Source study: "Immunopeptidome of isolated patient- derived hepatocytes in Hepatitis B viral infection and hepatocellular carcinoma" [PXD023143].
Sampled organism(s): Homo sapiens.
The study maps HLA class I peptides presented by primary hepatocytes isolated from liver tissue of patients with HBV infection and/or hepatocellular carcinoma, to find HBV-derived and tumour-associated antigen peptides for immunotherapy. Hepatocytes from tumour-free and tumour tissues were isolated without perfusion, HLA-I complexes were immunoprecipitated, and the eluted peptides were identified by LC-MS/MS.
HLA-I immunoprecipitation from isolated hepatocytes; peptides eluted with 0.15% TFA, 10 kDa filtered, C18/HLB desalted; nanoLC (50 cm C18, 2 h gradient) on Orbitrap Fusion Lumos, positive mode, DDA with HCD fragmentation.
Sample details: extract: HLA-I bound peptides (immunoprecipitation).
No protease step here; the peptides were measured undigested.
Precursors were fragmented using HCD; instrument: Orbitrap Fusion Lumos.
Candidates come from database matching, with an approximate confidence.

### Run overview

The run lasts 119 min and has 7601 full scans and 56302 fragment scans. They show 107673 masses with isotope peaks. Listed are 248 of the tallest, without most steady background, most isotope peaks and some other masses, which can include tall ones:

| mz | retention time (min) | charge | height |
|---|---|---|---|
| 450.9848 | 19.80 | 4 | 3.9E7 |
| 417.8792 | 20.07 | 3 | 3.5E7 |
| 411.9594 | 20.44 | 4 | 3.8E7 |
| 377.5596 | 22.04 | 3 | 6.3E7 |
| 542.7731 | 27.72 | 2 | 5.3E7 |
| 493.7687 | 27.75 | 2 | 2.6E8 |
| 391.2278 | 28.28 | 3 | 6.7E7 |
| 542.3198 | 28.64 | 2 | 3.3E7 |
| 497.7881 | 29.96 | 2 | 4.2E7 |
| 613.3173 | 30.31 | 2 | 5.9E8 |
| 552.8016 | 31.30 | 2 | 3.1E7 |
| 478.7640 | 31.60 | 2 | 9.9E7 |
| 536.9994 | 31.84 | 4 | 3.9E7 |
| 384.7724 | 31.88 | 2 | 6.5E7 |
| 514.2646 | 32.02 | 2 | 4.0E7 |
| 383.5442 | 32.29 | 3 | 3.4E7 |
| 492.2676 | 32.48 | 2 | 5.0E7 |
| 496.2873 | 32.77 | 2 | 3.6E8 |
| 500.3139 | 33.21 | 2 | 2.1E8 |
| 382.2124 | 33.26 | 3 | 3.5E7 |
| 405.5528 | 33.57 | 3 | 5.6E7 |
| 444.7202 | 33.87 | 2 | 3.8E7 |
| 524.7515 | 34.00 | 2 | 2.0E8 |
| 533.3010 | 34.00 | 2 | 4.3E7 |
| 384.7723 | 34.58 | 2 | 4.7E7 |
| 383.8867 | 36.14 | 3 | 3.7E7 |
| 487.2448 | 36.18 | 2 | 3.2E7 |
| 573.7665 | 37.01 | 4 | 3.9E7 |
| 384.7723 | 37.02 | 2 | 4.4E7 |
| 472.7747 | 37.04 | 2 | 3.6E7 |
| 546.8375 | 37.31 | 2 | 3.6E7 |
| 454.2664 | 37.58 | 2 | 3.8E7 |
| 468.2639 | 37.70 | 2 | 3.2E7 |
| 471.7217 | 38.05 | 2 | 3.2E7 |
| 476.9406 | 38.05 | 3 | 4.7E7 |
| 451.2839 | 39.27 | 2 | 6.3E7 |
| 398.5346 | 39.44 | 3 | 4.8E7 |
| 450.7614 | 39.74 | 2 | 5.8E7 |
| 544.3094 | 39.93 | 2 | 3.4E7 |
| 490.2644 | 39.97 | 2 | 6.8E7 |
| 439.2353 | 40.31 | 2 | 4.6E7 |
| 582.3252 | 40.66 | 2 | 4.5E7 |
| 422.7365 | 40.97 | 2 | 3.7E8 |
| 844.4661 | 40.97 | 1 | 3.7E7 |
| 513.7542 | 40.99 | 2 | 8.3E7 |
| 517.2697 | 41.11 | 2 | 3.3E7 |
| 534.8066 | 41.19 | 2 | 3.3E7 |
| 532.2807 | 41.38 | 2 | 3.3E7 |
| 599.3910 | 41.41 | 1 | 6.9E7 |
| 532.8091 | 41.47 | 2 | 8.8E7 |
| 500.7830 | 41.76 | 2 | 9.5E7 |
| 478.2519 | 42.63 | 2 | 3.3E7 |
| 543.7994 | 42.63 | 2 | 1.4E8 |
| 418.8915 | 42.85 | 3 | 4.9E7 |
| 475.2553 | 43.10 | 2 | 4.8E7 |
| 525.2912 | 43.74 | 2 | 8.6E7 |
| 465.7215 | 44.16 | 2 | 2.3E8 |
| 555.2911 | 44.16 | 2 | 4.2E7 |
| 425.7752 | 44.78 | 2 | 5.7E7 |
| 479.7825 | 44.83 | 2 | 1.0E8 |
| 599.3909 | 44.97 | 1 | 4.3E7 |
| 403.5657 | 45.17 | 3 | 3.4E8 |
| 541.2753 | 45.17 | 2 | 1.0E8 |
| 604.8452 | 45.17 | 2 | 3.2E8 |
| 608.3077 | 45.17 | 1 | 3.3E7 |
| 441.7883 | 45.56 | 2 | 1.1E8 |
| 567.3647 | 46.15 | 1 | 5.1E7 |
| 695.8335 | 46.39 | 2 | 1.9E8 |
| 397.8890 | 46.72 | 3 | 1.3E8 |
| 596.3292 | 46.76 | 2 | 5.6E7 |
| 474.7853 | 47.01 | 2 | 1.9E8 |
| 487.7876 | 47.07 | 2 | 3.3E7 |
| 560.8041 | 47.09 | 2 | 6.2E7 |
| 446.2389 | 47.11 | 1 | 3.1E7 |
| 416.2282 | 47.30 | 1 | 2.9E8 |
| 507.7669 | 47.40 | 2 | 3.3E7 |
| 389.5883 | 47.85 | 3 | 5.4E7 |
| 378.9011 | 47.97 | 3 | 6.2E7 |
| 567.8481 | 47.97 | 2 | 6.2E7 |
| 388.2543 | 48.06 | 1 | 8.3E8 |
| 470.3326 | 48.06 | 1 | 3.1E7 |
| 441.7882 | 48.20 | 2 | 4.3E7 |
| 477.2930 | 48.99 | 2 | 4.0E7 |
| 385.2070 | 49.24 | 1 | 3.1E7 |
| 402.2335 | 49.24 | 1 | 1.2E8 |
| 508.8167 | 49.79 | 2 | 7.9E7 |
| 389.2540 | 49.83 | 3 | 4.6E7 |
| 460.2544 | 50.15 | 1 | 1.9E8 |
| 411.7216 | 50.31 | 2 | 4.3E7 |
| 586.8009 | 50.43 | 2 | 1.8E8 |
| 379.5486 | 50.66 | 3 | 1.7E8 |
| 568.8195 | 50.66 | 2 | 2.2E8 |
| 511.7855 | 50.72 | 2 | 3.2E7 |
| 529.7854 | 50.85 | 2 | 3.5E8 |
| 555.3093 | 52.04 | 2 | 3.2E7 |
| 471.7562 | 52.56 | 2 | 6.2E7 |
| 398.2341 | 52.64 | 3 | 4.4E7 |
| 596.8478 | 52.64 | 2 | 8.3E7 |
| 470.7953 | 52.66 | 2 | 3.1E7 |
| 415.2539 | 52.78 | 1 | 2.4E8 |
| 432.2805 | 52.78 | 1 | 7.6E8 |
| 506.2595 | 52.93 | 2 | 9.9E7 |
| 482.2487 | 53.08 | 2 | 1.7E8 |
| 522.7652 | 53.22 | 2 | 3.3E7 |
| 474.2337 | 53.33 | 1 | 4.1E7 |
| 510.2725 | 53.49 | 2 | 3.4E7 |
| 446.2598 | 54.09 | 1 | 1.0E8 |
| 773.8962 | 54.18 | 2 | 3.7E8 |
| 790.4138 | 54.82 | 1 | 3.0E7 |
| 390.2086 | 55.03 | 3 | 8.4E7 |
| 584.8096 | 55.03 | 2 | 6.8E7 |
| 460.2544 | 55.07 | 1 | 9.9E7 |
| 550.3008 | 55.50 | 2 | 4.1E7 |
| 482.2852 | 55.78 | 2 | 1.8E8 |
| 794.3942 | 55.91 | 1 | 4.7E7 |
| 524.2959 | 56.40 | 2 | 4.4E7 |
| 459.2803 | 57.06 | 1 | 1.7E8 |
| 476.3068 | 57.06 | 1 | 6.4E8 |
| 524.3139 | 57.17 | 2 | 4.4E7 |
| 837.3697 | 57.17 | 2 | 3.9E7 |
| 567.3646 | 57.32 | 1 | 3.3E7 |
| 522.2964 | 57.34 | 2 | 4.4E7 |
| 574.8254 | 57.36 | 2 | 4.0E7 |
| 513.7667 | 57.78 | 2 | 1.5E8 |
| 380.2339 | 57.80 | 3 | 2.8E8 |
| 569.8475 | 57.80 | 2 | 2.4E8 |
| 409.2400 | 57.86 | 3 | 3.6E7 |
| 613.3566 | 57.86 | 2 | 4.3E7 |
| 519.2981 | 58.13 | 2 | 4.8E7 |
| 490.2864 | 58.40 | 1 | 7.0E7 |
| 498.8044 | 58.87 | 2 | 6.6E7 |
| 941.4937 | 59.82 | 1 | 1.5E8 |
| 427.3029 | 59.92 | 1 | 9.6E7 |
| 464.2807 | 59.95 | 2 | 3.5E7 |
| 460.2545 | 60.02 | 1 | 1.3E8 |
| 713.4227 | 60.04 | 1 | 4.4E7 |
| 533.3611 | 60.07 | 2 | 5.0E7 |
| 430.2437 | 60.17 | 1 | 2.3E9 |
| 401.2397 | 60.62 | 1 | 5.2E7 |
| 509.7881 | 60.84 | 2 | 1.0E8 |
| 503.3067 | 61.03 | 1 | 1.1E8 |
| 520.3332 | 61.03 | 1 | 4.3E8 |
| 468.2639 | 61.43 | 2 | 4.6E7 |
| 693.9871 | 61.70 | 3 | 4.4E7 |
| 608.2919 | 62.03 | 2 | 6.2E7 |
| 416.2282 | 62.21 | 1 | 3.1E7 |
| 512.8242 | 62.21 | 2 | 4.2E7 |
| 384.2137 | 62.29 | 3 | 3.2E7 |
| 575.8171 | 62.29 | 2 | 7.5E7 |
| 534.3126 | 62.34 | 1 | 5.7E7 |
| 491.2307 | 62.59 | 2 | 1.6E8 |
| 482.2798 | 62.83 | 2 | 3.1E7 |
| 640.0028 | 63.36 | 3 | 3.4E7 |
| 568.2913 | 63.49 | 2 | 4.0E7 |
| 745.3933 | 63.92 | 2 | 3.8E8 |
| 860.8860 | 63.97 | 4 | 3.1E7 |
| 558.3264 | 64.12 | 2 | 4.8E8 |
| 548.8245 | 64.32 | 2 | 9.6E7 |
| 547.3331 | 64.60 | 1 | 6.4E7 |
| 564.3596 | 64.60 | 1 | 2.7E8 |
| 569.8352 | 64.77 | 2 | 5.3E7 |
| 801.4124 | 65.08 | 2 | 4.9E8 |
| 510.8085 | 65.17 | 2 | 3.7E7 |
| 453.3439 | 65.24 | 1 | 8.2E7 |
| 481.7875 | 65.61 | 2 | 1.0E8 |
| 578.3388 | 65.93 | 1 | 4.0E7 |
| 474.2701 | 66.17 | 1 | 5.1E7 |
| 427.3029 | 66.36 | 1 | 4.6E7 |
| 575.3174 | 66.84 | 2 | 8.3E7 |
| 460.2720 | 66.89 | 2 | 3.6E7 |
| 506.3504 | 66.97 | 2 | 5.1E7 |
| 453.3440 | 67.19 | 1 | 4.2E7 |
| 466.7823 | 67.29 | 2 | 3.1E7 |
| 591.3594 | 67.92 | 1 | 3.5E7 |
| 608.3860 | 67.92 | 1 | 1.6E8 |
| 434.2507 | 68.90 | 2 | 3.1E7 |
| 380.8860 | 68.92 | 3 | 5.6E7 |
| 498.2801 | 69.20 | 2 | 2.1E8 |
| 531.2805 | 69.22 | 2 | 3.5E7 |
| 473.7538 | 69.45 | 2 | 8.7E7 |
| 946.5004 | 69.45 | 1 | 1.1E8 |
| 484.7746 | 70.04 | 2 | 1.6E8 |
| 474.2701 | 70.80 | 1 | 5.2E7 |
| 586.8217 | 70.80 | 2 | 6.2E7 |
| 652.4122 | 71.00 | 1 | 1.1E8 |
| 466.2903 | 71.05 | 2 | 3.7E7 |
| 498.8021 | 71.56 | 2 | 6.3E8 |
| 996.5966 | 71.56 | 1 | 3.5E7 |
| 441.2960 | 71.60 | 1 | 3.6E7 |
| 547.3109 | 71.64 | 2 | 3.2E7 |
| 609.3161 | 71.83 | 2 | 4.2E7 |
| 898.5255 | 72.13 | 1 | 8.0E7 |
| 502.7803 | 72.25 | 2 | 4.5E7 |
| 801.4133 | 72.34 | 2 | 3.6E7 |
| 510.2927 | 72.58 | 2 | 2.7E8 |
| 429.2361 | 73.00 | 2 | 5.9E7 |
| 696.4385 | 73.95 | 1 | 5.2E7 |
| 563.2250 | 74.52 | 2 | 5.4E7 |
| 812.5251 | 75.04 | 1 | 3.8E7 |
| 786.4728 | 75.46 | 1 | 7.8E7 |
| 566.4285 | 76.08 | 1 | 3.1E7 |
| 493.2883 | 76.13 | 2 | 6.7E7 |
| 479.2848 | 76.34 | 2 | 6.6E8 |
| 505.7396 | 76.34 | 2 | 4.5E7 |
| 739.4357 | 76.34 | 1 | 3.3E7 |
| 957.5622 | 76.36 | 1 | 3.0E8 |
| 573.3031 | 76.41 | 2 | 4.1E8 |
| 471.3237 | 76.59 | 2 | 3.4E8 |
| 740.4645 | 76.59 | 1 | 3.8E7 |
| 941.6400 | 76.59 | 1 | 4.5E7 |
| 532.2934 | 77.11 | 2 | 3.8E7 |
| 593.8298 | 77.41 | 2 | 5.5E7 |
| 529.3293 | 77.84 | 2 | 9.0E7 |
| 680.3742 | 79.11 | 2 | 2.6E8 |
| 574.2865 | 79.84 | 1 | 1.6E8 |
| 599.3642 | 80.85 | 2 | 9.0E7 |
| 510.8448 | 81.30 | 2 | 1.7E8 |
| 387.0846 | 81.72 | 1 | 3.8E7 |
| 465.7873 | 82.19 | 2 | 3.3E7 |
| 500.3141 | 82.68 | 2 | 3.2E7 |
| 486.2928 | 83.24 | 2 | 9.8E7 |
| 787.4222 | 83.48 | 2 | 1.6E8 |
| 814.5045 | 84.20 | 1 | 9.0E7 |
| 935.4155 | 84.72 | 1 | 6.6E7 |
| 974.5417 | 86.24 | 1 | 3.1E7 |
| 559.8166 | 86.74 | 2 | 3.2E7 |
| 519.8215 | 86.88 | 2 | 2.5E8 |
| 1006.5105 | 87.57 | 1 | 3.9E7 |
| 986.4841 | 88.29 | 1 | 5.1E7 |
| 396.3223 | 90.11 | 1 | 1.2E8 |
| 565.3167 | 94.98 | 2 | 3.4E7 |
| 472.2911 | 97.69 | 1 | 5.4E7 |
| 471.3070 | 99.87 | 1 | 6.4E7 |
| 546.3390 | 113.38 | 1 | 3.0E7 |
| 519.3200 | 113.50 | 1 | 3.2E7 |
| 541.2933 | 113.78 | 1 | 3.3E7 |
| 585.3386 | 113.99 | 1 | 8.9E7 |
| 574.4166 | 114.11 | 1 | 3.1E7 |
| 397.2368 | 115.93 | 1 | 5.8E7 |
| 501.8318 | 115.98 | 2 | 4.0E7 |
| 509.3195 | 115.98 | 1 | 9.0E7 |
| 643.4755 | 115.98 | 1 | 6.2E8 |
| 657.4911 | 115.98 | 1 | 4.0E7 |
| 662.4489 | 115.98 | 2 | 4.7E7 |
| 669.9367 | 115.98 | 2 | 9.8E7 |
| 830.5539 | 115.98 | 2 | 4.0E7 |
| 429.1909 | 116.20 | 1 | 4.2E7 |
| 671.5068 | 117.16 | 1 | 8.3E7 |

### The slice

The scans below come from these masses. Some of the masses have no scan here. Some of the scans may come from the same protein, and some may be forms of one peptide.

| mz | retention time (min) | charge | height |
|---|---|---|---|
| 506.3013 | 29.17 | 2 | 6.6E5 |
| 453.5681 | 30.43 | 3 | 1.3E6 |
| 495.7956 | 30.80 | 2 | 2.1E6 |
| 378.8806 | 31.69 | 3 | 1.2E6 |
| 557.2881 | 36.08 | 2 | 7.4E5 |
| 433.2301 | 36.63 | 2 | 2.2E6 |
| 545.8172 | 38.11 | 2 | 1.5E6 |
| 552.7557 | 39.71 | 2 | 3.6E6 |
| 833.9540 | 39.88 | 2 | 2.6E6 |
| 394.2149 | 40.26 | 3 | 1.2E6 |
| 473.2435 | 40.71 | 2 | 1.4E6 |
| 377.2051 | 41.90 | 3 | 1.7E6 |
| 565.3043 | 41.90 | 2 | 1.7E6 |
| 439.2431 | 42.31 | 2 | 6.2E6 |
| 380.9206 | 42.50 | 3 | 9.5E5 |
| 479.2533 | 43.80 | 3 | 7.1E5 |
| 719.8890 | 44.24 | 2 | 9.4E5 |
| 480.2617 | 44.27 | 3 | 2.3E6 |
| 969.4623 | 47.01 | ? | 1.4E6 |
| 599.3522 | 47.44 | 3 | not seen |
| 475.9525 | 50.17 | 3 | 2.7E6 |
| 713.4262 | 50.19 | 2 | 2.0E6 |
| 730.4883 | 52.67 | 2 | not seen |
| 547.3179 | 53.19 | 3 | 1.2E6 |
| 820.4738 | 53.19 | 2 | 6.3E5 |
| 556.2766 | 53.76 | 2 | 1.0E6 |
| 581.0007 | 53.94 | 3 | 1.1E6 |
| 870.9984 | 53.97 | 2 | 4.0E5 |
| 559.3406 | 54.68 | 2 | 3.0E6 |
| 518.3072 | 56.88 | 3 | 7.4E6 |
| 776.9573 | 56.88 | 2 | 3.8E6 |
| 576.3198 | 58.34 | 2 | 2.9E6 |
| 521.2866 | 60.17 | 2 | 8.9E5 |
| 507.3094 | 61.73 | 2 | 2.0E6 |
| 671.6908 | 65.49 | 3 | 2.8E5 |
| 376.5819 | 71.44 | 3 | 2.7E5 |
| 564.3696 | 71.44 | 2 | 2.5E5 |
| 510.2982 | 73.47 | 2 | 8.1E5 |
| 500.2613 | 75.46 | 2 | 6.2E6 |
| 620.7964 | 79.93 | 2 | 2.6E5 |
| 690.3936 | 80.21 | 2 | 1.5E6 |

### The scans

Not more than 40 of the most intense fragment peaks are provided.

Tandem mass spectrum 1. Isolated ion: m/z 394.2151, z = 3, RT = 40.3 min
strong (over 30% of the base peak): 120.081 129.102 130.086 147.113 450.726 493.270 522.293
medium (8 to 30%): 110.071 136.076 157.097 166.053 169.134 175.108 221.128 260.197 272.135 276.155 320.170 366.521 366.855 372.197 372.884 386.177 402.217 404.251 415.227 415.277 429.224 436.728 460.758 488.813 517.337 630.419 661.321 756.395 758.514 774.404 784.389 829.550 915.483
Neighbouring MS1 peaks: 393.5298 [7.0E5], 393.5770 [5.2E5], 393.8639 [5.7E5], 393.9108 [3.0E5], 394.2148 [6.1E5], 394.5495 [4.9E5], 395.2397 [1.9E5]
Fragment ions: 147.113 y1, 260.197 y2, 460.758 y7^2+, 784.389 b6, 129.102 y1-18, 130.086 y1-17, 372.884 precursor-64^3+, 110.071 H immonium, 120.081 F immonium, 136.076 Y immonium
Best candidate: M(ox)LYRFGHLK [near certain, 99%]

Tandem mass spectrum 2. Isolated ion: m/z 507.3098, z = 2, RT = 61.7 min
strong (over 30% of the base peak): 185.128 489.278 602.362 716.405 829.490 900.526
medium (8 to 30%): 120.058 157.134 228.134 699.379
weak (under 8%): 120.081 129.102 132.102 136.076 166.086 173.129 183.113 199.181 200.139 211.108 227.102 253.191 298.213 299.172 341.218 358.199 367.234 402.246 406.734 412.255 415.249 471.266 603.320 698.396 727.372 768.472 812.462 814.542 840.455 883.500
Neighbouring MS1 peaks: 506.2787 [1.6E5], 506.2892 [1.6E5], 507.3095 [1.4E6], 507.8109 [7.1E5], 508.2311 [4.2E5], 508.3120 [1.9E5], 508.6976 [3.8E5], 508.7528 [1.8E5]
Fragment ions: 132.102 y1, 402.246 y3, 489.278 y4, 602.362 y5, 716.405 y6, 829.490 y7, 415.249 y7^2+, 900.526 y8, 185.128 b2, 298.213 b3, 412.255 b4, 768.472 b7, 228.134 y2-18, 471.266 y4-18, 698.396 y6-18, 699.379 y6-17, 812.462 y7-17, 406.734 y7-17^2+, 883.500 y8-17, 157.134 a2, 299.172 internal AIN, 341.218 internal INI
Best candidate: IAINISRNL [near certain, 99%]

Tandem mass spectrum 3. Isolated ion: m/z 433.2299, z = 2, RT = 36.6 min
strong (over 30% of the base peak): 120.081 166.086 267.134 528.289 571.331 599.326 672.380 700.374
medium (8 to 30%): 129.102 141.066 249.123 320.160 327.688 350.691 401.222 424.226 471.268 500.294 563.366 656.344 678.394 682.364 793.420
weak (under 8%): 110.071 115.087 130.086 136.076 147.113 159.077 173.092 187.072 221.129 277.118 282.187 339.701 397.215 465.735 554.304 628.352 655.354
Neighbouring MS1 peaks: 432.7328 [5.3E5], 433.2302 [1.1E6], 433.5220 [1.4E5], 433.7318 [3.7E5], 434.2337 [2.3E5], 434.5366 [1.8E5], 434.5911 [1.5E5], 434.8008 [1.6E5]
Fragment ions: 166.086 y1, 267.134 y2, 471.268 b5, 528.289 b6, 599.326 b7, 700.374 b8, 350.691 b8^2+, 249.123 y2-18, 320.160 y3-18, 682.364 b8-18, 500.294 a6, 571.331 a7, 672.380 a8, 424.226 precursor-18^2+, 173.092 internal AT, 120.081 F immonium
Best candidate: RAVGSGATF [likely, 70%]; else SGRGLGATF [long shot, 15%]; else NRISGATF [long shot, 15%]
More than one peptide fits the precursor and some of the fragments.

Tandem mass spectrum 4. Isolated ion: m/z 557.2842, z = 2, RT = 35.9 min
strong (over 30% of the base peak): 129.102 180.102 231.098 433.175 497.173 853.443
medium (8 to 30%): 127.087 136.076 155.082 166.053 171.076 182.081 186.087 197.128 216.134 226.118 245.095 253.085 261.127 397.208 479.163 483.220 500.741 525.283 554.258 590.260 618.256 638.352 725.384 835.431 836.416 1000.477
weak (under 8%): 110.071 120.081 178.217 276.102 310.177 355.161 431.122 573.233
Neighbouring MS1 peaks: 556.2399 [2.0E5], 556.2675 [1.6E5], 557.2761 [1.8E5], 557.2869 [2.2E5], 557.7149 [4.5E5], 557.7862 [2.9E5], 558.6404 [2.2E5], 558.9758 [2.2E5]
Fragment ions: 182.081 y1, 310.177 y2, 397.208 y3, 638.352 y5, 725.384 y6, 853.443 y7, 1000.477 y8, 500.741 y8^2+, 261.127 b2, 835.431 y7-18, 836.416 y7-17, 197.128 b2-64, 525.283 precursor-64^2+, 136.076 Y immonium
Best candidate: IM(ox)QSIQSKY [near certain, 99%]

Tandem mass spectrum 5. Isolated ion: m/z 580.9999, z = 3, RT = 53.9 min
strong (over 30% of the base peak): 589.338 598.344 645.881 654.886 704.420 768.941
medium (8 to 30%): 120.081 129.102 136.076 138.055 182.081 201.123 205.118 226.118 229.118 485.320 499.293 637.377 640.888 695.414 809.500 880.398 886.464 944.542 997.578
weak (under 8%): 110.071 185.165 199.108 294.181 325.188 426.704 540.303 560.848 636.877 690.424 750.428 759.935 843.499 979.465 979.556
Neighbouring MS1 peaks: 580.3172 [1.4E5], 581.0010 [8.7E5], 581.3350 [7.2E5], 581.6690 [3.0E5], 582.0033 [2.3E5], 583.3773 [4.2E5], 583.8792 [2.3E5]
Fragment ions: 205.118 y2, 485.320 b4, 809.500 b7, 997.578 b9, 499.293 b9^2+, 598.344 b11^2+, 654.886 b12^2+, 704.420 b13^2+, 768.941 b14^2+, 589.338 b11-18^2+, 645.881 b12-18^2+, 695.414 b13-18^2+, 759.935 b14-18^2+, 199.108 internal TP, 201.123 internal VE-28, 226.118 internal PQ, 229.118 internal VE, 325.188 internal VPQ, 540.303 internal PTLVE
Best candidate: TRKVPQVSTPTLVEVS [very likely, 90%]

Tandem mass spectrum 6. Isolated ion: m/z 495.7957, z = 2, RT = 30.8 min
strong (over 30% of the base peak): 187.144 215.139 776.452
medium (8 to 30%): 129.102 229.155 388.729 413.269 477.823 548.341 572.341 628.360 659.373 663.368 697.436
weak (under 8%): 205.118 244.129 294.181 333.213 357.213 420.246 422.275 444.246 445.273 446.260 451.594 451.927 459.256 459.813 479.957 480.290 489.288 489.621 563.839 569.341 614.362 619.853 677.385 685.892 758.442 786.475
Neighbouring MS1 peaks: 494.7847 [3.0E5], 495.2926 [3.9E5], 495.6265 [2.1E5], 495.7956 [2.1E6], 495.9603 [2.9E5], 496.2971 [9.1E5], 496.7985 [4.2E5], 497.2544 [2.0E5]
Fragment ions: 205.118 y2, 333.213 y3, 420.246 y4, 548.341 y5, 663.368 y6, 776.452 y7, 388.729 y7^2+, 445.273 y8^2+, 215.139 b2, 786.475 b7, 758.442 y7-18, 187.144 a2, 244.129 internal DK, 357.213 internal IDK, 444.246 internal IDKS, 459.256 internal DKSK
Best candidate: TIIDKSKSV [near certain, 99%]

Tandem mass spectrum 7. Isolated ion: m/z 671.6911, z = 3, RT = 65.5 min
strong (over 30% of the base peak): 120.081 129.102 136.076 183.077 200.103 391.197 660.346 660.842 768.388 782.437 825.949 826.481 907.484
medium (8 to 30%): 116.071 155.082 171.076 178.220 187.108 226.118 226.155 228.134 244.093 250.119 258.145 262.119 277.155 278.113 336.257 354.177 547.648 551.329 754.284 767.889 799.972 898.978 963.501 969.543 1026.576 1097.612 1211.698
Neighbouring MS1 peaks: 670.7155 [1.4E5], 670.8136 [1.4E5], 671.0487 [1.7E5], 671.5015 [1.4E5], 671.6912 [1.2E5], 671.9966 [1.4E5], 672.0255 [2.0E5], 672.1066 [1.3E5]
Fragment ions: 1026.576 y9, 1097.612 y10, 782.437 y14^2+, 825.949 y15^2+, 907.484 y16^2+, 200.103 b2, 898.978 y16-17^2+, 183.077 b2-17, 354.177 internal PQQ, 391.197 internal GVFS, 120.081 F immonium, 136.076 Y immonium
Best candidate: AQYSPQQLAGKRIGVFSY [very likely, 90%]

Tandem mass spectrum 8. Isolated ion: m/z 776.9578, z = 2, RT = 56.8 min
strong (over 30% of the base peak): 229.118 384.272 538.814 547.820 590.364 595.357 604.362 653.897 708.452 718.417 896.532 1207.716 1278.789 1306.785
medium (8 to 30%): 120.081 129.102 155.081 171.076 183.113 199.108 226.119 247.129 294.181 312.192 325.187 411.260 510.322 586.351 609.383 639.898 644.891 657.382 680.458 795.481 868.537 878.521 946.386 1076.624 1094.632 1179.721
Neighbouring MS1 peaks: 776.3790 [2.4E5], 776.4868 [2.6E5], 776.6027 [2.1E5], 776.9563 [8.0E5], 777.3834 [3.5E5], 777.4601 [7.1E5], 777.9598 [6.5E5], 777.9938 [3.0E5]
Fragment ions: 247.129 y2, 657.382 y6, 384.272 b3, 609.383 b5, 708.452 b6, 795.481 b7, 896.532 b8, 1094.632 b10, 547.820 b10^2+, 1207.716 b11, 604.362 b11^2+, 1306.785 b12, 653.897 b12^2+, 718.417 b13^2+, 229.118 y2-18, 878.521 b8-18, 1076.624 b10-18, 538.814 b10-18^2+, 595.357 b11-18^2+, 644.891 b12-18^2+, 680.458 a6, 868.537 a8, 1179.721 a11, 1278.789 a12, 199.108 internal TP, 226.119 internal PQ, 294.181 internal PTL-18, 312.192 internal PTL, 325.187 internal VPQ, 411.260 internal PTLV
Best candidate: RKVPQVSTPTLVEV [near certain, 99%]

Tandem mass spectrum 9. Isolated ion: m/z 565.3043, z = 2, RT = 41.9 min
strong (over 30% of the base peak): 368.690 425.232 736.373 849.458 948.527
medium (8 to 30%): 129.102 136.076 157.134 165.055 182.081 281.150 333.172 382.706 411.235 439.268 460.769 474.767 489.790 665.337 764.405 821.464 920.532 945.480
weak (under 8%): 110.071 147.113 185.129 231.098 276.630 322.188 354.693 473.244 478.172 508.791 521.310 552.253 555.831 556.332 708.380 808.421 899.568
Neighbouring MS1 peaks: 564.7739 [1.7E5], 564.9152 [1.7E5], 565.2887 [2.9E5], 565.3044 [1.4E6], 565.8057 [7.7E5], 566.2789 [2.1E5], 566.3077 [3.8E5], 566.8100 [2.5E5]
Fragment ions: 182.081 y1, 281.150 y2, 808.421 y6, 945.480 y7, 473.244 y7^2+, 185.129 b2, 322.188 b3, 736.373 b6, 368.690 b6^2+, 849.458 b7, 425.232 b7^2+, 948.527 b8, 474.767 b8^2+, 157.134 a2, 708.380 a6, 821.464 a7, 920.532 a8, 552.253 internal HREE, 110.071 H immonium, 136.076 Y immonium
Best candidate: AIHREELVY [near certain, 99%]

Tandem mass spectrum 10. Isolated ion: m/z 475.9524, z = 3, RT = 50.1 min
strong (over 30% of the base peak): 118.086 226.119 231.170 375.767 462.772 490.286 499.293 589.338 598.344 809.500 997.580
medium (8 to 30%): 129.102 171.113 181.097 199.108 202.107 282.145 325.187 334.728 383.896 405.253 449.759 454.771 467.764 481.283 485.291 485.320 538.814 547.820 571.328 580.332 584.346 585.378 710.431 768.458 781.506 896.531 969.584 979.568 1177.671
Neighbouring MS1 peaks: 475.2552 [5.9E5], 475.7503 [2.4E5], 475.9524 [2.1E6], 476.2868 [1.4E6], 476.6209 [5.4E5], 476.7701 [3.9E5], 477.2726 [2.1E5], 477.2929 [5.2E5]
Compared with scan 5, the neutral mass is about 315.14 Da lighter. Shared peaks include that scan's b4, b7, b9, b9^2+ and b11^2+.
Fragment ions: 118.086 y1, 231.170 y2, 485.320 b4, 710.431 b6, 809.500 b7, 405.253 b7^2+, 896.531 b8, 997.580 b9, 499.293 b9^2+, 547.820 b10^2+, 598.344 b11^2+, 979.568 b9-18, 490.286 b9-18^2+, 538.814 b10-18^2+, 1177.671 b11-18, 589.338 b11-18^2+, 781.506 a7, 969.584 a9, 171.113 internal TP-28, 181.097 internal TP-18, 199.108 internal TP, 226.119 internal PQ, 325.187 internal VPQ
Best candidate: TRKVPQVSTPTLV [near certain, 99%]

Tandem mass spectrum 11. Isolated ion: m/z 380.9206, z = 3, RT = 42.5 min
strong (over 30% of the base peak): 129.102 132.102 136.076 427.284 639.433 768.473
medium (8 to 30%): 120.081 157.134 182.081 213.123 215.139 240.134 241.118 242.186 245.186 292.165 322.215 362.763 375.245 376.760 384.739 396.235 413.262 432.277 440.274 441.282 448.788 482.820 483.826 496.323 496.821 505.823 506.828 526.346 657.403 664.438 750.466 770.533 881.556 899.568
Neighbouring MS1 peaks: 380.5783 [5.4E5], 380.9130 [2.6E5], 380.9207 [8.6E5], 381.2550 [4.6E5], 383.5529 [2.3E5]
Fragment ions: 132.102 y1, 245.186 y2, 506.828 y8^2+, 768.473 b6, 384.739 b6^2+, 448.788 b7^2+, 240.134 b2-18, 241.118 b2-17, 750.466 b6-18, 440.274 b7-17^2+, 496.323 b8-18^2+, 496.821 b8-17^2+, 375.245 precursor-17^3+, 413.262 internal RQK, 526.346 internal LRQK
Best candidate: KELLRQKLL [near certain, 98%]

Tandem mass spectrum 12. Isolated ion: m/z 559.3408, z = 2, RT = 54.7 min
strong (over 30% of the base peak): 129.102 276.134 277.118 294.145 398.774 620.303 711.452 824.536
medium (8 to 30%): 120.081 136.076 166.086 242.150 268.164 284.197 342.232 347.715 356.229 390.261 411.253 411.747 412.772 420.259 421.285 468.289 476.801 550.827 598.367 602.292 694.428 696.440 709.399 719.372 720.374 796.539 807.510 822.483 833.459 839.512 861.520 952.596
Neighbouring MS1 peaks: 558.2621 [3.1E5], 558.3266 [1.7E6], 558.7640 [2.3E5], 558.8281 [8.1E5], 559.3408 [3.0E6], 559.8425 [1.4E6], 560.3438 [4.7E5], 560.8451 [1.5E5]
Fragment ions: 166.086 y1, 294.145 y2, 861.520 y7, 598.367 b5, 711.452 b6, 356.229 b6^2+, 824.536 b7, 412.772 b7^2+, 952.596 b8, 476.801 b8^2+, 276.134 y2-18, 277.118 y2-17, 694.428 b6-17, 347.715 b6-17^2+, 807.510 b7-17, 468.289 b8-17^2+, 796.539 a7, 550.827 precursor-17^2+, 242.150 internal IQ, 120.081 F immonium
Best candidate: KQKVNIIQF [near certain, 99%]

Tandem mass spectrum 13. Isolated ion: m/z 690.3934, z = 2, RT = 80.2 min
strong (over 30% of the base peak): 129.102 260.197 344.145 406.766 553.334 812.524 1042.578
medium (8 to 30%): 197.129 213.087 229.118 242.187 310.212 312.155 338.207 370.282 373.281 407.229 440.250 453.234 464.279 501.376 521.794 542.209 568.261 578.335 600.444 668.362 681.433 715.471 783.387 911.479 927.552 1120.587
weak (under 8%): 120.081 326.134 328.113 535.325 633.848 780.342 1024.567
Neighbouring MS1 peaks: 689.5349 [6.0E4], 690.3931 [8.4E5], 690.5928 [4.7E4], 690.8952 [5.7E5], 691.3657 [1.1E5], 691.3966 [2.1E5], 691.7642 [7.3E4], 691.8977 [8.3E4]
Fragment ions: 260.197 y2, 373.281 y3, 501.376 y4, 600.444 y5, 715.471 y6, 812.524 y7, 406.766 y7^2+, 927.552 y8, 464.279 y8^2+, 1042.578 y9, 521.794 y9^2+, 578.335 y10^2+, 338.207 b3, 453.234 b4, 568.261 b5, 780.342 b7, 1120.587 b10, 242.187 y2-18, 1024.567 y9-18, 197.129 a2, 310.212 a3, 213.087 internal DP, 229.118 internal LD, 312.155 internal PDV, 328.113 internal DDP, 344.145 internal LDD, 370.282 internal KIK, 440.250 internal PDVK, 553.334 internal PDVKI, 681.433 internal PDVKIK
Best candidate: (pyro)-QLLDDPDVKIKL [near certain, 99%]

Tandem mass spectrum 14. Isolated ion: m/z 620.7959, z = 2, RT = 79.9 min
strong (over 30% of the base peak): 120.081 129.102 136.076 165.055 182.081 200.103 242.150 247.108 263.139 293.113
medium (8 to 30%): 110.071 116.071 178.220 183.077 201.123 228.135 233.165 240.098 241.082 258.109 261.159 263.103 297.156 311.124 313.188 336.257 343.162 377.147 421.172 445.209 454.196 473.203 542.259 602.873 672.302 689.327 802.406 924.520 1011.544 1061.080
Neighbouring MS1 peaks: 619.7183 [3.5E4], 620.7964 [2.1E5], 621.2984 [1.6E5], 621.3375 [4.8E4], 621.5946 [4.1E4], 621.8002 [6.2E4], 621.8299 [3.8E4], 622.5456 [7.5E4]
Fragment ions: 182.081 y1, 311.124 y2, 200.103 b2, 313.188 b3, 542.259 b5, 689.327 b6, 802.406 b7, 293.113 y2-18, 421.172 y3-18, 183.077 b2-17, 672.302 b6-17, 228.135 internal LN, 233.165 internal FL-28, 240.098 internal QE-18, 242.150 internal QL, 258.109 internal QE, 261.159 internal FL, 263.103 internal DF, 343.162 internal LND, 377.147 internal NDF, 120.081 F immonium, 136.076 Y immonium
Best candidate: AQLNDFLQEY [near certain, 99%]

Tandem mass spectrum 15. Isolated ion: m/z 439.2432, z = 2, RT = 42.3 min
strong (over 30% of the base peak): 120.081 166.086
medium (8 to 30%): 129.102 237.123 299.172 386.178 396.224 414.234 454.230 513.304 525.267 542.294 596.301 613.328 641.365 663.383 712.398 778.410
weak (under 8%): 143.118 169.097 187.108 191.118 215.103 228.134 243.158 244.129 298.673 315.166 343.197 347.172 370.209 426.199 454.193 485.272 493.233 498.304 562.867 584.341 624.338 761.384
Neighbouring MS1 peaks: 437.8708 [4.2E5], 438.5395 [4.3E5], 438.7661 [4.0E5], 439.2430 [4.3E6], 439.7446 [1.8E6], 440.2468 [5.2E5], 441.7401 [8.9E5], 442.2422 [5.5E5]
Fragment ions: 166.086 y1, 237.123 y2, 663.383 y6, 778.410 y7, 215.103 b2, 343.197 b3, 414.234 b4, 513.304 b5, 641.365 b6, 712.398 b7, 347.172 y3-18, 761.384 y7-17, 396.224 b4-18, 624.338 b6-17, 187.108 a2, 228.134 internal VQ, 244.129 internal DK, 299.172 internal AVQ, 315.166 internal DKA, 370.209 internal AVQA, 120.081 F immonium
Best candidate: VDKAVQAF [near certain, 99%]

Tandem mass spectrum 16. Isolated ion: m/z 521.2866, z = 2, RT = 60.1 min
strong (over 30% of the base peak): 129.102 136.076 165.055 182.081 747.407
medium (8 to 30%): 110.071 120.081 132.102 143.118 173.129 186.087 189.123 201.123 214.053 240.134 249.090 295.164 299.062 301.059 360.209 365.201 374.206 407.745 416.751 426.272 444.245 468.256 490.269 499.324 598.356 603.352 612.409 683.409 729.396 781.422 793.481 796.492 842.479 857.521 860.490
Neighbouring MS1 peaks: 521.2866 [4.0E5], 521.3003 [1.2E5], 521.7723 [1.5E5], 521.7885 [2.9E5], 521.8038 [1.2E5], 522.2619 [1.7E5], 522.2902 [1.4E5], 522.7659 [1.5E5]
Fragment ions: 182.081 y1, 295.164 y2, 793.481 y7, 249.090 b2, 490.269 b4, 603.352 b5, 747.407 b7, 374.206 b7^2+, 860.490 b8, 426.272 b4-64, 683.409 b7-64, 729.396 b7-18, 365.201 b7-18^2+, 796.492 b8-64, 842.479 b8-18, 173.129 internal SL-28, 201.123 internal SL, 136.076 Y immonium
Best candidate: TM(ox)KILGSLY [near certain, 99%]

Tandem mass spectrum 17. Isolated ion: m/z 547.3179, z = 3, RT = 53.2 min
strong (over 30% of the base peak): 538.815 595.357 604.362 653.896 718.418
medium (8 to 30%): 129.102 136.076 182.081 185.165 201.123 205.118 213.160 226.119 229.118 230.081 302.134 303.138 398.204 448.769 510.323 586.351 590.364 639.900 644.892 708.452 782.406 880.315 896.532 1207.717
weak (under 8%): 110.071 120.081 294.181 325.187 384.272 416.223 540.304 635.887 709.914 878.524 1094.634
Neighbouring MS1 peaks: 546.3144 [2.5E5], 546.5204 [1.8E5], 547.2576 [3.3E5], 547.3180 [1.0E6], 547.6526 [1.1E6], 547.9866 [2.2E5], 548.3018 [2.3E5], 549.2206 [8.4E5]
Against scan 8, the neutral mass is about 87.03 Da heavier. Recurring here: scan 8's b3, b6, b8, b10, b11, b11^2+, b12^2+ and b13^2+.
Fragment ions: 205.118 y2, 384.272 b3, 708.452 b6, 896.532 b8, 448.769 b8^2+, 1094.634 b10, 1207.717 b11, 604.362 b11^2+, 653.896 b12^2+, 718.418 b13^2+, 878.524 b8-18, 538.815 b10-18^2+, 595.357 b11-18^2+, 644.892 b12-18^2+, 185.165 internal LV-28, 201.123 internal VE-28, 213.160 internal LV, 226.119 internal PQ, 229.118 internal VE, 325.187 internal VPQ, 540.304 internal PTLVE
Best candidate: RKVPQVSTPTLVEVS [near certain, 99%]

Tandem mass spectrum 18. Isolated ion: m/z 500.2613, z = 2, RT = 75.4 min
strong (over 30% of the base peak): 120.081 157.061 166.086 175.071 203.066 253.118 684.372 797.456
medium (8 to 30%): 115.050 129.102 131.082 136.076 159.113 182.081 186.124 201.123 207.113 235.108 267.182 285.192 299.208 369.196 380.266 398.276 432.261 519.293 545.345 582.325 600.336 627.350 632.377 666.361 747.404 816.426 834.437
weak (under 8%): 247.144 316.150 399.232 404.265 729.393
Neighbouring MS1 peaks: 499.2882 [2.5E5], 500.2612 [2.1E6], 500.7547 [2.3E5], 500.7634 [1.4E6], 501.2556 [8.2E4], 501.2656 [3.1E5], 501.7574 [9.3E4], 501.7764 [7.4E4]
Fragment ions: 166.086 y1, 253.118 y2, 627.350 y5, 684.372 y6, 797.456 y7, 399.232 y7^2+, 203.066 b2, 316.150 b3, 600.336 b6, 747.404 b7, 834.437 b8, 235.108 y2-18, 666.361 y6-18, 582.325 b6-18, 729.393 b7-18, 816.426 b8-18, 175.071 a2, 186.124 internal GK, 247.144 internal VF, 285.192 internal GKV, 299.208 internal LGK, 398.276 internal LGKV, 432.261 internal GKVF, 120.081 F immonium
Best candidate: SDLGKVFSF [near certain, 99%]

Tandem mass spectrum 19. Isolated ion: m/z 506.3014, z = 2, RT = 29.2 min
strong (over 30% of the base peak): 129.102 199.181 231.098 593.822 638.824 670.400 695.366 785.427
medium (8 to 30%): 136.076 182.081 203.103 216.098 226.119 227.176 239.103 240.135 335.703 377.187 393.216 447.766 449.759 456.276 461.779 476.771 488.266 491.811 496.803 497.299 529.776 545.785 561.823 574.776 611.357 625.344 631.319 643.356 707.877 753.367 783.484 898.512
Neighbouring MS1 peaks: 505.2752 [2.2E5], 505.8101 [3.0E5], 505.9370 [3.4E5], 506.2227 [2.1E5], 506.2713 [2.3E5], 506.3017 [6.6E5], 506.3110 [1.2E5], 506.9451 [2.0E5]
Fragment ions: 670.400 y6, 335.703 y6^2+, 785.427 y7, 393.216 y7^2+, 898.512 y8, 449.759 y8^2+, 227.176 b2, 461.779 b8^2+, 199.181 a2, 497.299 precursor-18^2+
Best candidate: LLDQRPKAA [near certain, 99%]

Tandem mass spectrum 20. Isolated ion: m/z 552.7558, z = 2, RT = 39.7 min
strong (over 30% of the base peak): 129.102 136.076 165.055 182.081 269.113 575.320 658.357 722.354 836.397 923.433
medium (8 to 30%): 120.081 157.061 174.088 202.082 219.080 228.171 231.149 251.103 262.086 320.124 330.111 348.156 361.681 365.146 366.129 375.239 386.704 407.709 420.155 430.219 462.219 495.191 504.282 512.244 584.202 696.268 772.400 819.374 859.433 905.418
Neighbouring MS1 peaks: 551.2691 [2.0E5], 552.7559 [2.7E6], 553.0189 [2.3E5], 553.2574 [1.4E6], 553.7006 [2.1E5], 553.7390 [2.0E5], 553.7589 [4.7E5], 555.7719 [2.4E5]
Fragment ions: 182.081 y1, 269.113 y2, 228.171 b2, 375.239 b3, 504.282 b4, 575.320 b5, 722.354 b6, 361.681 b6^2+, 836.397 b7, 923.433 b8, 462.219 b8^2+, 251.103 y2-18, 365.146 y3-18, 366.129 y3-17, 584.202 y5-17, 658.357 b6-64, 772.400 b7-64, 819.374 b7-17, 859.433 b8-64, 905.418 b8-18, 174.088 internal NS-28, 202.082 internal NS, 219.080 internal AM(ox), 262.086 internal M(ox)N, 348.156 internal FEA, 420.155 internal AM(ox)NS, 495.191 internal FEAM(ox), 120.081 F immonium, 136.076 Y immonium
Best candidate: KVFEAM(ox)NSY [near certain, 99%]

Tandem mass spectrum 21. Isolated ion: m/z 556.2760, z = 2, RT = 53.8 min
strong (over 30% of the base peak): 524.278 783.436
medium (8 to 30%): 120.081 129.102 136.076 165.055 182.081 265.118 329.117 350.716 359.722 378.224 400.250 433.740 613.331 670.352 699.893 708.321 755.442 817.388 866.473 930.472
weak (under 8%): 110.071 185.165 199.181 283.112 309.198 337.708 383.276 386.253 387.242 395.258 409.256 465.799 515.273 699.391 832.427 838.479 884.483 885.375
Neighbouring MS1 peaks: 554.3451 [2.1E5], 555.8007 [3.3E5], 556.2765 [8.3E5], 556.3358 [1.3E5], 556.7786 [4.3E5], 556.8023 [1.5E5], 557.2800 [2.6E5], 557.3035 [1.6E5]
Fragment ions: 182.081 y1, 329.117 y2, 885.375 y7, 383.276 b3, 613.331 b5, 670.352 b6, 783.436 b7, 930.472 b8, 265.118 y2-64, 866.473 b8-64, 199.181 a2, 755.442 a7, 524.278 precursor-64^2+, 136.076 Y immonium
Best candidate: LLRDDGLM(ox)Y [near certain, 99%]

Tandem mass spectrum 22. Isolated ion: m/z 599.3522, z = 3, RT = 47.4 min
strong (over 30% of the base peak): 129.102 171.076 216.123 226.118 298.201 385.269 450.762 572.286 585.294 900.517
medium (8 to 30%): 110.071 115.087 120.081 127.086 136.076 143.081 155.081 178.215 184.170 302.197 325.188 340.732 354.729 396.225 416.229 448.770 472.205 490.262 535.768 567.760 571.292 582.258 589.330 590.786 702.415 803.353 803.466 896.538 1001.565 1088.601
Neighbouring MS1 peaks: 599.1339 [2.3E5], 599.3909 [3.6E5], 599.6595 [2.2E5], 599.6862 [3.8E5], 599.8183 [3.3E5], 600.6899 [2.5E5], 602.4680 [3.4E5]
Relative to scan 8, this peptide measures about 243.13 Da heavier. Recurring here: scan 8's b8. Moved by the same mass: scan 8's y2 to 490.262 (y4 here), y6 to 900.517 (y8 here).
Fragment ions: 490.262 y4, 589.330 y5, 702.415 y6, 803.466 y7, 900.517 y8, 450.762 y8^2+, 1001.565 y9, 1088.601 y10, 354.729 b6^2+, 896.538 b8, 448.770 b8^2+, 325.188 internal VPQ
Best candidate: RKVPQVSTPTLVEVSR [very likely, 90%]

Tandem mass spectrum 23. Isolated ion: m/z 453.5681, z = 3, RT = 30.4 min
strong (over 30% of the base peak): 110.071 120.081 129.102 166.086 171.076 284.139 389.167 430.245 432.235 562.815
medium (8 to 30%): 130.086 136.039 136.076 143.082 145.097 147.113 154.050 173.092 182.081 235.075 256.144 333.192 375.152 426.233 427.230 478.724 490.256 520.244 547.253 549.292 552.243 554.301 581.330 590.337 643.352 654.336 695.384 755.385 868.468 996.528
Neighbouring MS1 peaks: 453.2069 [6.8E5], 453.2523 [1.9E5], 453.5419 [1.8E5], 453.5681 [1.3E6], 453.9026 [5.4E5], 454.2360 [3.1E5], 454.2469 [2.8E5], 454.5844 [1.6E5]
Fragment ions: 147.113 y1, 333.192 y2, 430.245 y3, 654.336 y5, 755.385 y6, 868.468 y7, 996.528 y8, 562.815 y9^2+, 235.075 b2, 129.102 y1-18, 130.086 y1-17, 549.292 y4-18, 490.256 y8-17^2+, 554.301 y9-17^2+, 171.076 b2-64, 427.230 b4-64, 432.235 precursor-64^3+, 110.071 H immonium
Best candidate: SM(ox)KQLTSHPWK [near certain, 99%]

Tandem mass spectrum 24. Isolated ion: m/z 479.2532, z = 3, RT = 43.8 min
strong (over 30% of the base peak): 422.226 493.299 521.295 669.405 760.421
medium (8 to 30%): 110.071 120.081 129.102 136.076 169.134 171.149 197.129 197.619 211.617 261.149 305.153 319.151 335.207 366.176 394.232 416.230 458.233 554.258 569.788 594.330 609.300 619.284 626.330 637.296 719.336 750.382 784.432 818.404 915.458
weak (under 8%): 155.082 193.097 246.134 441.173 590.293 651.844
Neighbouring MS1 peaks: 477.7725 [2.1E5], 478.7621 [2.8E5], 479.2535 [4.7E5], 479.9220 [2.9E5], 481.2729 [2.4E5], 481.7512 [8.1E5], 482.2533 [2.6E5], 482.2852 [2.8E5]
Fragment ions: 416.230 y3, 590.293 y5, 719.336 y6, 818.404 y7, 915.458 y8, 458.233 y8^2+, 422.226 b3, 211.617 b3^2+, 521.295 b4, 261.149 b4^2+, 394.232 a3, 493.299 a4, 169.134 internal VP-28, 197.129 internal VP, 441.173 internal ESSH, 637.296 internal PVESSH, 110.071 H immonium, 120.081 F immonium
Best candidate: RQHVPVESSHLF [near certain, 99%]

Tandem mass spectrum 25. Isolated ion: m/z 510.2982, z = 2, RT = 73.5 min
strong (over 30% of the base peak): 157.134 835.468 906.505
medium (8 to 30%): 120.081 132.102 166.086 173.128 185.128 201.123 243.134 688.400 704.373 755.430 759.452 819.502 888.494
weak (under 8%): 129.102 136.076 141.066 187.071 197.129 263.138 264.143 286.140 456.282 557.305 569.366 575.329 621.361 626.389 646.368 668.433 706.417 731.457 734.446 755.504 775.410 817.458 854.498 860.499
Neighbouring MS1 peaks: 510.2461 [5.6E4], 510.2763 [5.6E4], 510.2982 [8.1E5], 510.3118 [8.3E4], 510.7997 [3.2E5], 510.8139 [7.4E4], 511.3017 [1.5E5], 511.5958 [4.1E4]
Fragment ions: 132.102 y1, 688.400 y6, 835.468 y7, 906.505 y8, 185.128 b2, 575.329 b5, 646.368 b6, 759.452 b7, 888.494 b8, 243.134 y2-18, 817.458 y7-18, 157.134 a2, 731.457 a7, 860.499 a8, 120.081 F immonium
Best candidate: LAFSRALEL [near certain, 99%]
Likely co-fragmented peptide: ADVLKVEVF [z=2] - 166.086 y1, 187.071 b2, 286.140 b3, 621.361 y5, 626.389 b6, 734.446 y6, 755.430 b7, 854.498 b8

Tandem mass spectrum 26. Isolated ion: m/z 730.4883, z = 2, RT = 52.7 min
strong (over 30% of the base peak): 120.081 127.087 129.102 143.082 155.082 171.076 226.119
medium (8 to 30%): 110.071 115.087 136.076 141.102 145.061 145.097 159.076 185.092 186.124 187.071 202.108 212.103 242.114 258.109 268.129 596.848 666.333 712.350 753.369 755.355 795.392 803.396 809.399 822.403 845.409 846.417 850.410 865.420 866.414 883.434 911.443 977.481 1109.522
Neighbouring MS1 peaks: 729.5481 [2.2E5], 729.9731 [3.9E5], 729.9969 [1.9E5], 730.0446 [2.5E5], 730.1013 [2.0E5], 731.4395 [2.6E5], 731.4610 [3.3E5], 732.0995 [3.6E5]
Fragment ions: none made
Best candidate: not identified

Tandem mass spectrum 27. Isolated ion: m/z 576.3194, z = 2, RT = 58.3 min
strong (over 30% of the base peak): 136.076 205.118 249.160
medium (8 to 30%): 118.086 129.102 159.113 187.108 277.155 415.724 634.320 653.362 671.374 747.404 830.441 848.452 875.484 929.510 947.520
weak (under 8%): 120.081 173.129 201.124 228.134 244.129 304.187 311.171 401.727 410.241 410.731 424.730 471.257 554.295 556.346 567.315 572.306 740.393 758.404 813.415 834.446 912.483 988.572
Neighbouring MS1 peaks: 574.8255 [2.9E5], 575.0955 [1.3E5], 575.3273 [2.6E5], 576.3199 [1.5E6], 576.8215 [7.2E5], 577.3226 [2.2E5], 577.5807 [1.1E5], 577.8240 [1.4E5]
Fragment ions: 118.086 y1, 205.118 y2, 304.187 y3, 875.484 y8, 988.572 y9, 277.155 b2, 634.320 b5, 747.404 b6, 848.452 b7, 424.730 b7^2+, 947.520 b8, 187.108 y2-18, 830.441 b7-18, 415.724 b7-18^2+, 929.510 b8-18, 249.160 a2, 567.315 precursor-18^2+, 173.129 internal TV-28, 201.124 internal TV, 228.134 internal NL, 244.129 internal DK, 471.257 internal LDKN, 136.076 Y immonium
Best candidate: YLDKNLTVSV [near certain, 99%]

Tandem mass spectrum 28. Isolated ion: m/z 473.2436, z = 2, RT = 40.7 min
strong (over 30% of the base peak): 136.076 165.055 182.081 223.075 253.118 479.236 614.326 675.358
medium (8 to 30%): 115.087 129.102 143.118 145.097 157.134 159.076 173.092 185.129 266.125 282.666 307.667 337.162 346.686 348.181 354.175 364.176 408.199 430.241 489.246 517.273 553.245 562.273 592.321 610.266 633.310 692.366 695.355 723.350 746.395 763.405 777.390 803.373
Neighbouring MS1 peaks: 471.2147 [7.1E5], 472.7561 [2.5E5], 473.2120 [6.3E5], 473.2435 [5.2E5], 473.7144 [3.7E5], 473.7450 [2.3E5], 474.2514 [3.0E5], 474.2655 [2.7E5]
Fragment ions: 182.081 y1, 253.118 y2, 266.125 b3, 337.162 b4, 408.199 b5, 479.236 b6, 592.321 b7, 675.358 b8-18, 746.395 b9-18, 145.097 internal TA-28, 157.134 internal AI-28, 173.092 internal TA, 185.129 internal AI, 136.076 Y immonium
Best candidate: GAHAAAITAY [near certain, 99%]

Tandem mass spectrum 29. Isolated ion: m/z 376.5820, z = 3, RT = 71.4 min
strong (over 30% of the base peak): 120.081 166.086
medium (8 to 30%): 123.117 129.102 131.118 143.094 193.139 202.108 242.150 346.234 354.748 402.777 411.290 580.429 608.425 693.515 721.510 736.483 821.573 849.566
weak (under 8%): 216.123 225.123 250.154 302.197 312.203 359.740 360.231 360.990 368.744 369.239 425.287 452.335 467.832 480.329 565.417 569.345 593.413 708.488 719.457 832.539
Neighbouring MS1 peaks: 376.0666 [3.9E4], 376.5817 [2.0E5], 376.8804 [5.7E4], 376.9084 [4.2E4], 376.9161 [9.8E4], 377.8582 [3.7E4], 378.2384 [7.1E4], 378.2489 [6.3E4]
Fragment ions: 166.086 y1, 242.150 b2, 312.203 b5^2+, 736.483 b6, 368.744 b6^2+, 849.566 b7, 425.287 b7^2+, 225.123 b2-17, 719.457 b6-17, 359.740 b6-18^2+, 360.231 b6-17^2+, 832.539 b7-17, 708.488 a6, 821.573 a7, 480.329 internal PRLL, 593.413 internal PRLLL, 120.081 F immonium
Best candidate: LQKPRLLLF [very likely, 90%]

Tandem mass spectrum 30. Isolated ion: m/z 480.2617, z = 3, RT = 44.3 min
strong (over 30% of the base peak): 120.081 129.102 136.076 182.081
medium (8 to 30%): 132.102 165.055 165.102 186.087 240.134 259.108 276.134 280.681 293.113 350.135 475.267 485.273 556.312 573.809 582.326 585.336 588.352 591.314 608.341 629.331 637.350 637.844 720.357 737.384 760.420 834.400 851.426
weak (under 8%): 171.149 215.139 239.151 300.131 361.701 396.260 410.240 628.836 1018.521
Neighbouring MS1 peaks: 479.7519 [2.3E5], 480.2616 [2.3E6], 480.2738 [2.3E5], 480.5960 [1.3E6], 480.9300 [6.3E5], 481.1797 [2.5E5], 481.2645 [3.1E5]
Fragment ions: 182.081 y1, 608.341 y5, 737.384 y6, 851.426 y7, 582.326 y10^2+, 276.134 b2, 475.267 b4, 588.352 b5, 293.113 y2-17, 350.135 y3-17, 591.314 y5-17, 720.357 y6-17, 834.400 y7-17, 1018.521 y9-17, 573.809 y10-17^2+, 637.350 y11-18^2+, 637.844 y11-17^2+, 259.108 b2-17, 556.312 b10-18^2+, 186.087 internal GQ, 485.273 internal INEK, 120.081 F immonium, 136.076 Y immonium
Best candidate: FQKAINEKLGQY [near certain, 99%]

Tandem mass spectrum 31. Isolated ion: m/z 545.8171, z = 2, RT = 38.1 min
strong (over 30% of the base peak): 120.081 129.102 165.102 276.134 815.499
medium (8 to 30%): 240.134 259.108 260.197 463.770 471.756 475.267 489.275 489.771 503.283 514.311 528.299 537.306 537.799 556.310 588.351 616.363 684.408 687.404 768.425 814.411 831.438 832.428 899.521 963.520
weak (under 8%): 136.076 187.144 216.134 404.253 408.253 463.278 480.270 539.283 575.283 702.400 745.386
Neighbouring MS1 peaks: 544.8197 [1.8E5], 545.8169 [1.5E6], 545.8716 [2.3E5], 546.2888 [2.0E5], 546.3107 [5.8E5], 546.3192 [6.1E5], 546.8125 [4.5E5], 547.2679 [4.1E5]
Compared with scan 30, this peptide measures about 348.14 Da lighter. The peaks in common include that scan's b2, b4 and b5. Moved by the same mass, divided by the ion's charge: that scan's y5 to 260.197 (y2 here), y7 to 503.283 (y4 here), y10^2+ to 408.253 (y7^2+ here).
Fragment ions: 260.197 y2, 503.283 y4, 616.363 y5, 687.404 y6, 815.499 y7, 408.253 y7^2+, 276.134 b2, 475.267 b4, 588.351 b5, 702.400 b6, 831.438 b7, 480.270 b8^2+, 463.278 y8-18^2+, 463.770 y8-17^2+, 259.108 b2-17, 814.411 b7-17, 471.756 b8-17^2+, 537.306 precursor-17^2+, 120.081 F immonium
Best candidate: FQKAINEKL [near certain, 99%]
Likely co-fragmented peptide: KM(ox)AEVIGSKL [z=2] - 404.253 y4, 575.283 b5, 832.428 b8, 963.520 y9

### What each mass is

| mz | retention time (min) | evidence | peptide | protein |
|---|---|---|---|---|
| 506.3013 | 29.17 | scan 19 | LLDQRPKAA | AGMO |
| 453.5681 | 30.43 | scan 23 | SM(ox)KQLTSHPWK | AGMO |
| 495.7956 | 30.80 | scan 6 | TIIDKSKSV | HMGCS1 |
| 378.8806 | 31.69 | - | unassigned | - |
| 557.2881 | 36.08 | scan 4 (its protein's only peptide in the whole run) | IM(ox)QSIQSKY | ASB8 (rests on one peptide) |
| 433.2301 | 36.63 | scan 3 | RAVGSGATF (uncertain) | C4A (or a close relative), if the peptide is right |
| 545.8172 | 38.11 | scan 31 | FQKAINEKL | C4A (or a close relative) |
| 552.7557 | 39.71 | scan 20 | KVFEAM(ox)NSY | C4A (or a close relative) |
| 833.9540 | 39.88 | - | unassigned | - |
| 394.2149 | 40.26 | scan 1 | M(ox)LYRFGHLK | AGMO |
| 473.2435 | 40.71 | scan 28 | GAHAAAITAY | C4A (or a close relative) |
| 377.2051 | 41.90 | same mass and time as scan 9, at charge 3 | AIHREELVY | C4A (or a close relative) |
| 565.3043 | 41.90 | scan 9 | AIHREELVY | C4A (or a close relative) |
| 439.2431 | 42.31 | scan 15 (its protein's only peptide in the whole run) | VDKAVQAF | SPATS2L (rests on one peptide) |
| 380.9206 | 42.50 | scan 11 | KELLRQKLL | CTR9 |
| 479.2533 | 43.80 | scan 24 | RQHVPVESSHLF | AADAC |
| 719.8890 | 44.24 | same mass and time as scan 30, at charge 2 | FQKAINEKLGQY | C4A (or a close relative) |
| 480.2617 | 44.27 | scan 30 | FQKAINEKLGQY | C4A (or a close relative) |
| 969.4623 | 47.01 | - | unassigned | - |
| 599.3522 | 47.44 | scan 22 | RKVPQVSTPTLVEVSR | ALB of Bos taurus, a contaminant |
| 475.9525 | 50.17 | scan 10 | TRKVPQVSTPTLV | ALB of Bos taurus, a contaminant |
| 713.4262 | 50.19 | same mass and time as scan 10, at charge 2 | TRKVPQVSTPTLV | ALB of Bos taurus, a contaminant |
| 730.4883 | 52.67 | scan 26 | unassigned | - |
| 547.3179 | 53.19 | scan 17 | RKVPQVSTPTLVEVS | ALB of Bos taurus, a contaminant |
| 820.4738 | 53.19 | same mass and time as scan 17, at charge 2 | RKVPQVSTPTLVEVS | ALB of Bos taurus, a contaminant |
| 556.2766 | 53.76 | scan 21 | LLRDDGLM(ox)Y | AADAC (or a close relative) |
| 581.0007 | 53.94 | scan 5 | TRKVPQVSTPTLVEVS | ALB of Bos taurus, a contaminant |
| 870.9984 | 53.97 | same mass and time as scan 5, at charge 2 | TRKVPQVSTPTLVEVS | ALB of Bos taurus, a contaminant |
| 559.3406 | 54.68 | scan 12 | KQKVNIIQF | PARP4 |
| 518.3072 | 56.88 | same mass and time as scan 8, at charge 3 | RKVPQVSTPTLVEV | ALB of Bos taurus, a contaminant |
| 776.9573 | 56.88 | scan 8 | RKVPQVSTPTLVEV | ALB of Bos taurus, a contaminant |
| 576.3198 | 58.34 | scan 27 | YLDKNLTVSV | C4A (or a close relative) |
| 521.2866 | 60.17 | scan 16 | TM(ox)KILGSLY | CTR9 |
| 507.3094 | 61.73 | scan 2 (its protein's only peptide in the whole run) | IAINISRNL | BLOC1S2 (rests on one peptide) |
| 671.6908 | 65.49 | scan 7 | AQYSPQQLAGKRIGVFSY | HMGCS1 |
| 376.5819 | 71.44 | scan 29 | LQKPRLLLF | C4A (or a close relative) |
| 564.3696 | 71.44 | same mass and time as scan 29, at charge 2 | LQKPRLLLF | C4A (or a close relative) |
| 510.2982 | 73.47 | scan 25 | LAFSRALEL | CTR9 |
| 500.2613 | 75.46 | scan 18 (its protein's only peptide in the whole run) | SDLGKVFSF | HERC5 (rests on one peptide) |
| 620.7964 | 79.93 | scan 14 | AQLNDFLQEY | C4A (or a close relative) |
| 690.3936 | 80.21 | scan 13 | (pyro)-QLLDDPDVKIKL | AADAC |

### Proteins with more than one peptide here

- Scans 1, 19 and 23: 3 peptides of Alkylglycerol monooxygenase (AGMO, Q6ZNB7). These scans cover residues 382-390, 402-410 and 435-445 of its 445 residues.
- Scans 5, 8, 10, 17 and 22: 5 peptides of Albumin (ALB, P02769, Bos taurus), a common contaminant. These scans cover residues 435-451 of its 607 residues.
- Scans 6 and 7: 2 peptides of Hydroxymethylglutaryl-CoA synthase, cytoplasmic (HMGCS1, Q01581). These scans cover residues 96-104 and 358-375 of its 520 residues.
- Scans 9, 14, 20, 27, 28, 29, 30 and 31: 8 peptides of Complement C4-A (C4A, P0C0L4). These scans cover residues 18-26, 623-631, 683-694, 858-867, 938-946, 1189-1198 and 1728-1737 of its 1744 residues. Each could also come from a close relative. Scan 3 may belong here too.
- Scans 11, 16 and 25: 3 peptides of RNA polymerase-associated protein CTR9 homolog (CTR9, Q6PD62). These scans cover residues 219-227, 377-385 and 849-857 of its 1173 residues.
- Scans 13, 21 and 24: 3 peptides of Arylacetamide deacetylase (AADAC, P22760). These scans cover residues 201-212, 267-278 and 344-352 of its 399 residues. 1 of the peptides could also come from a close relative.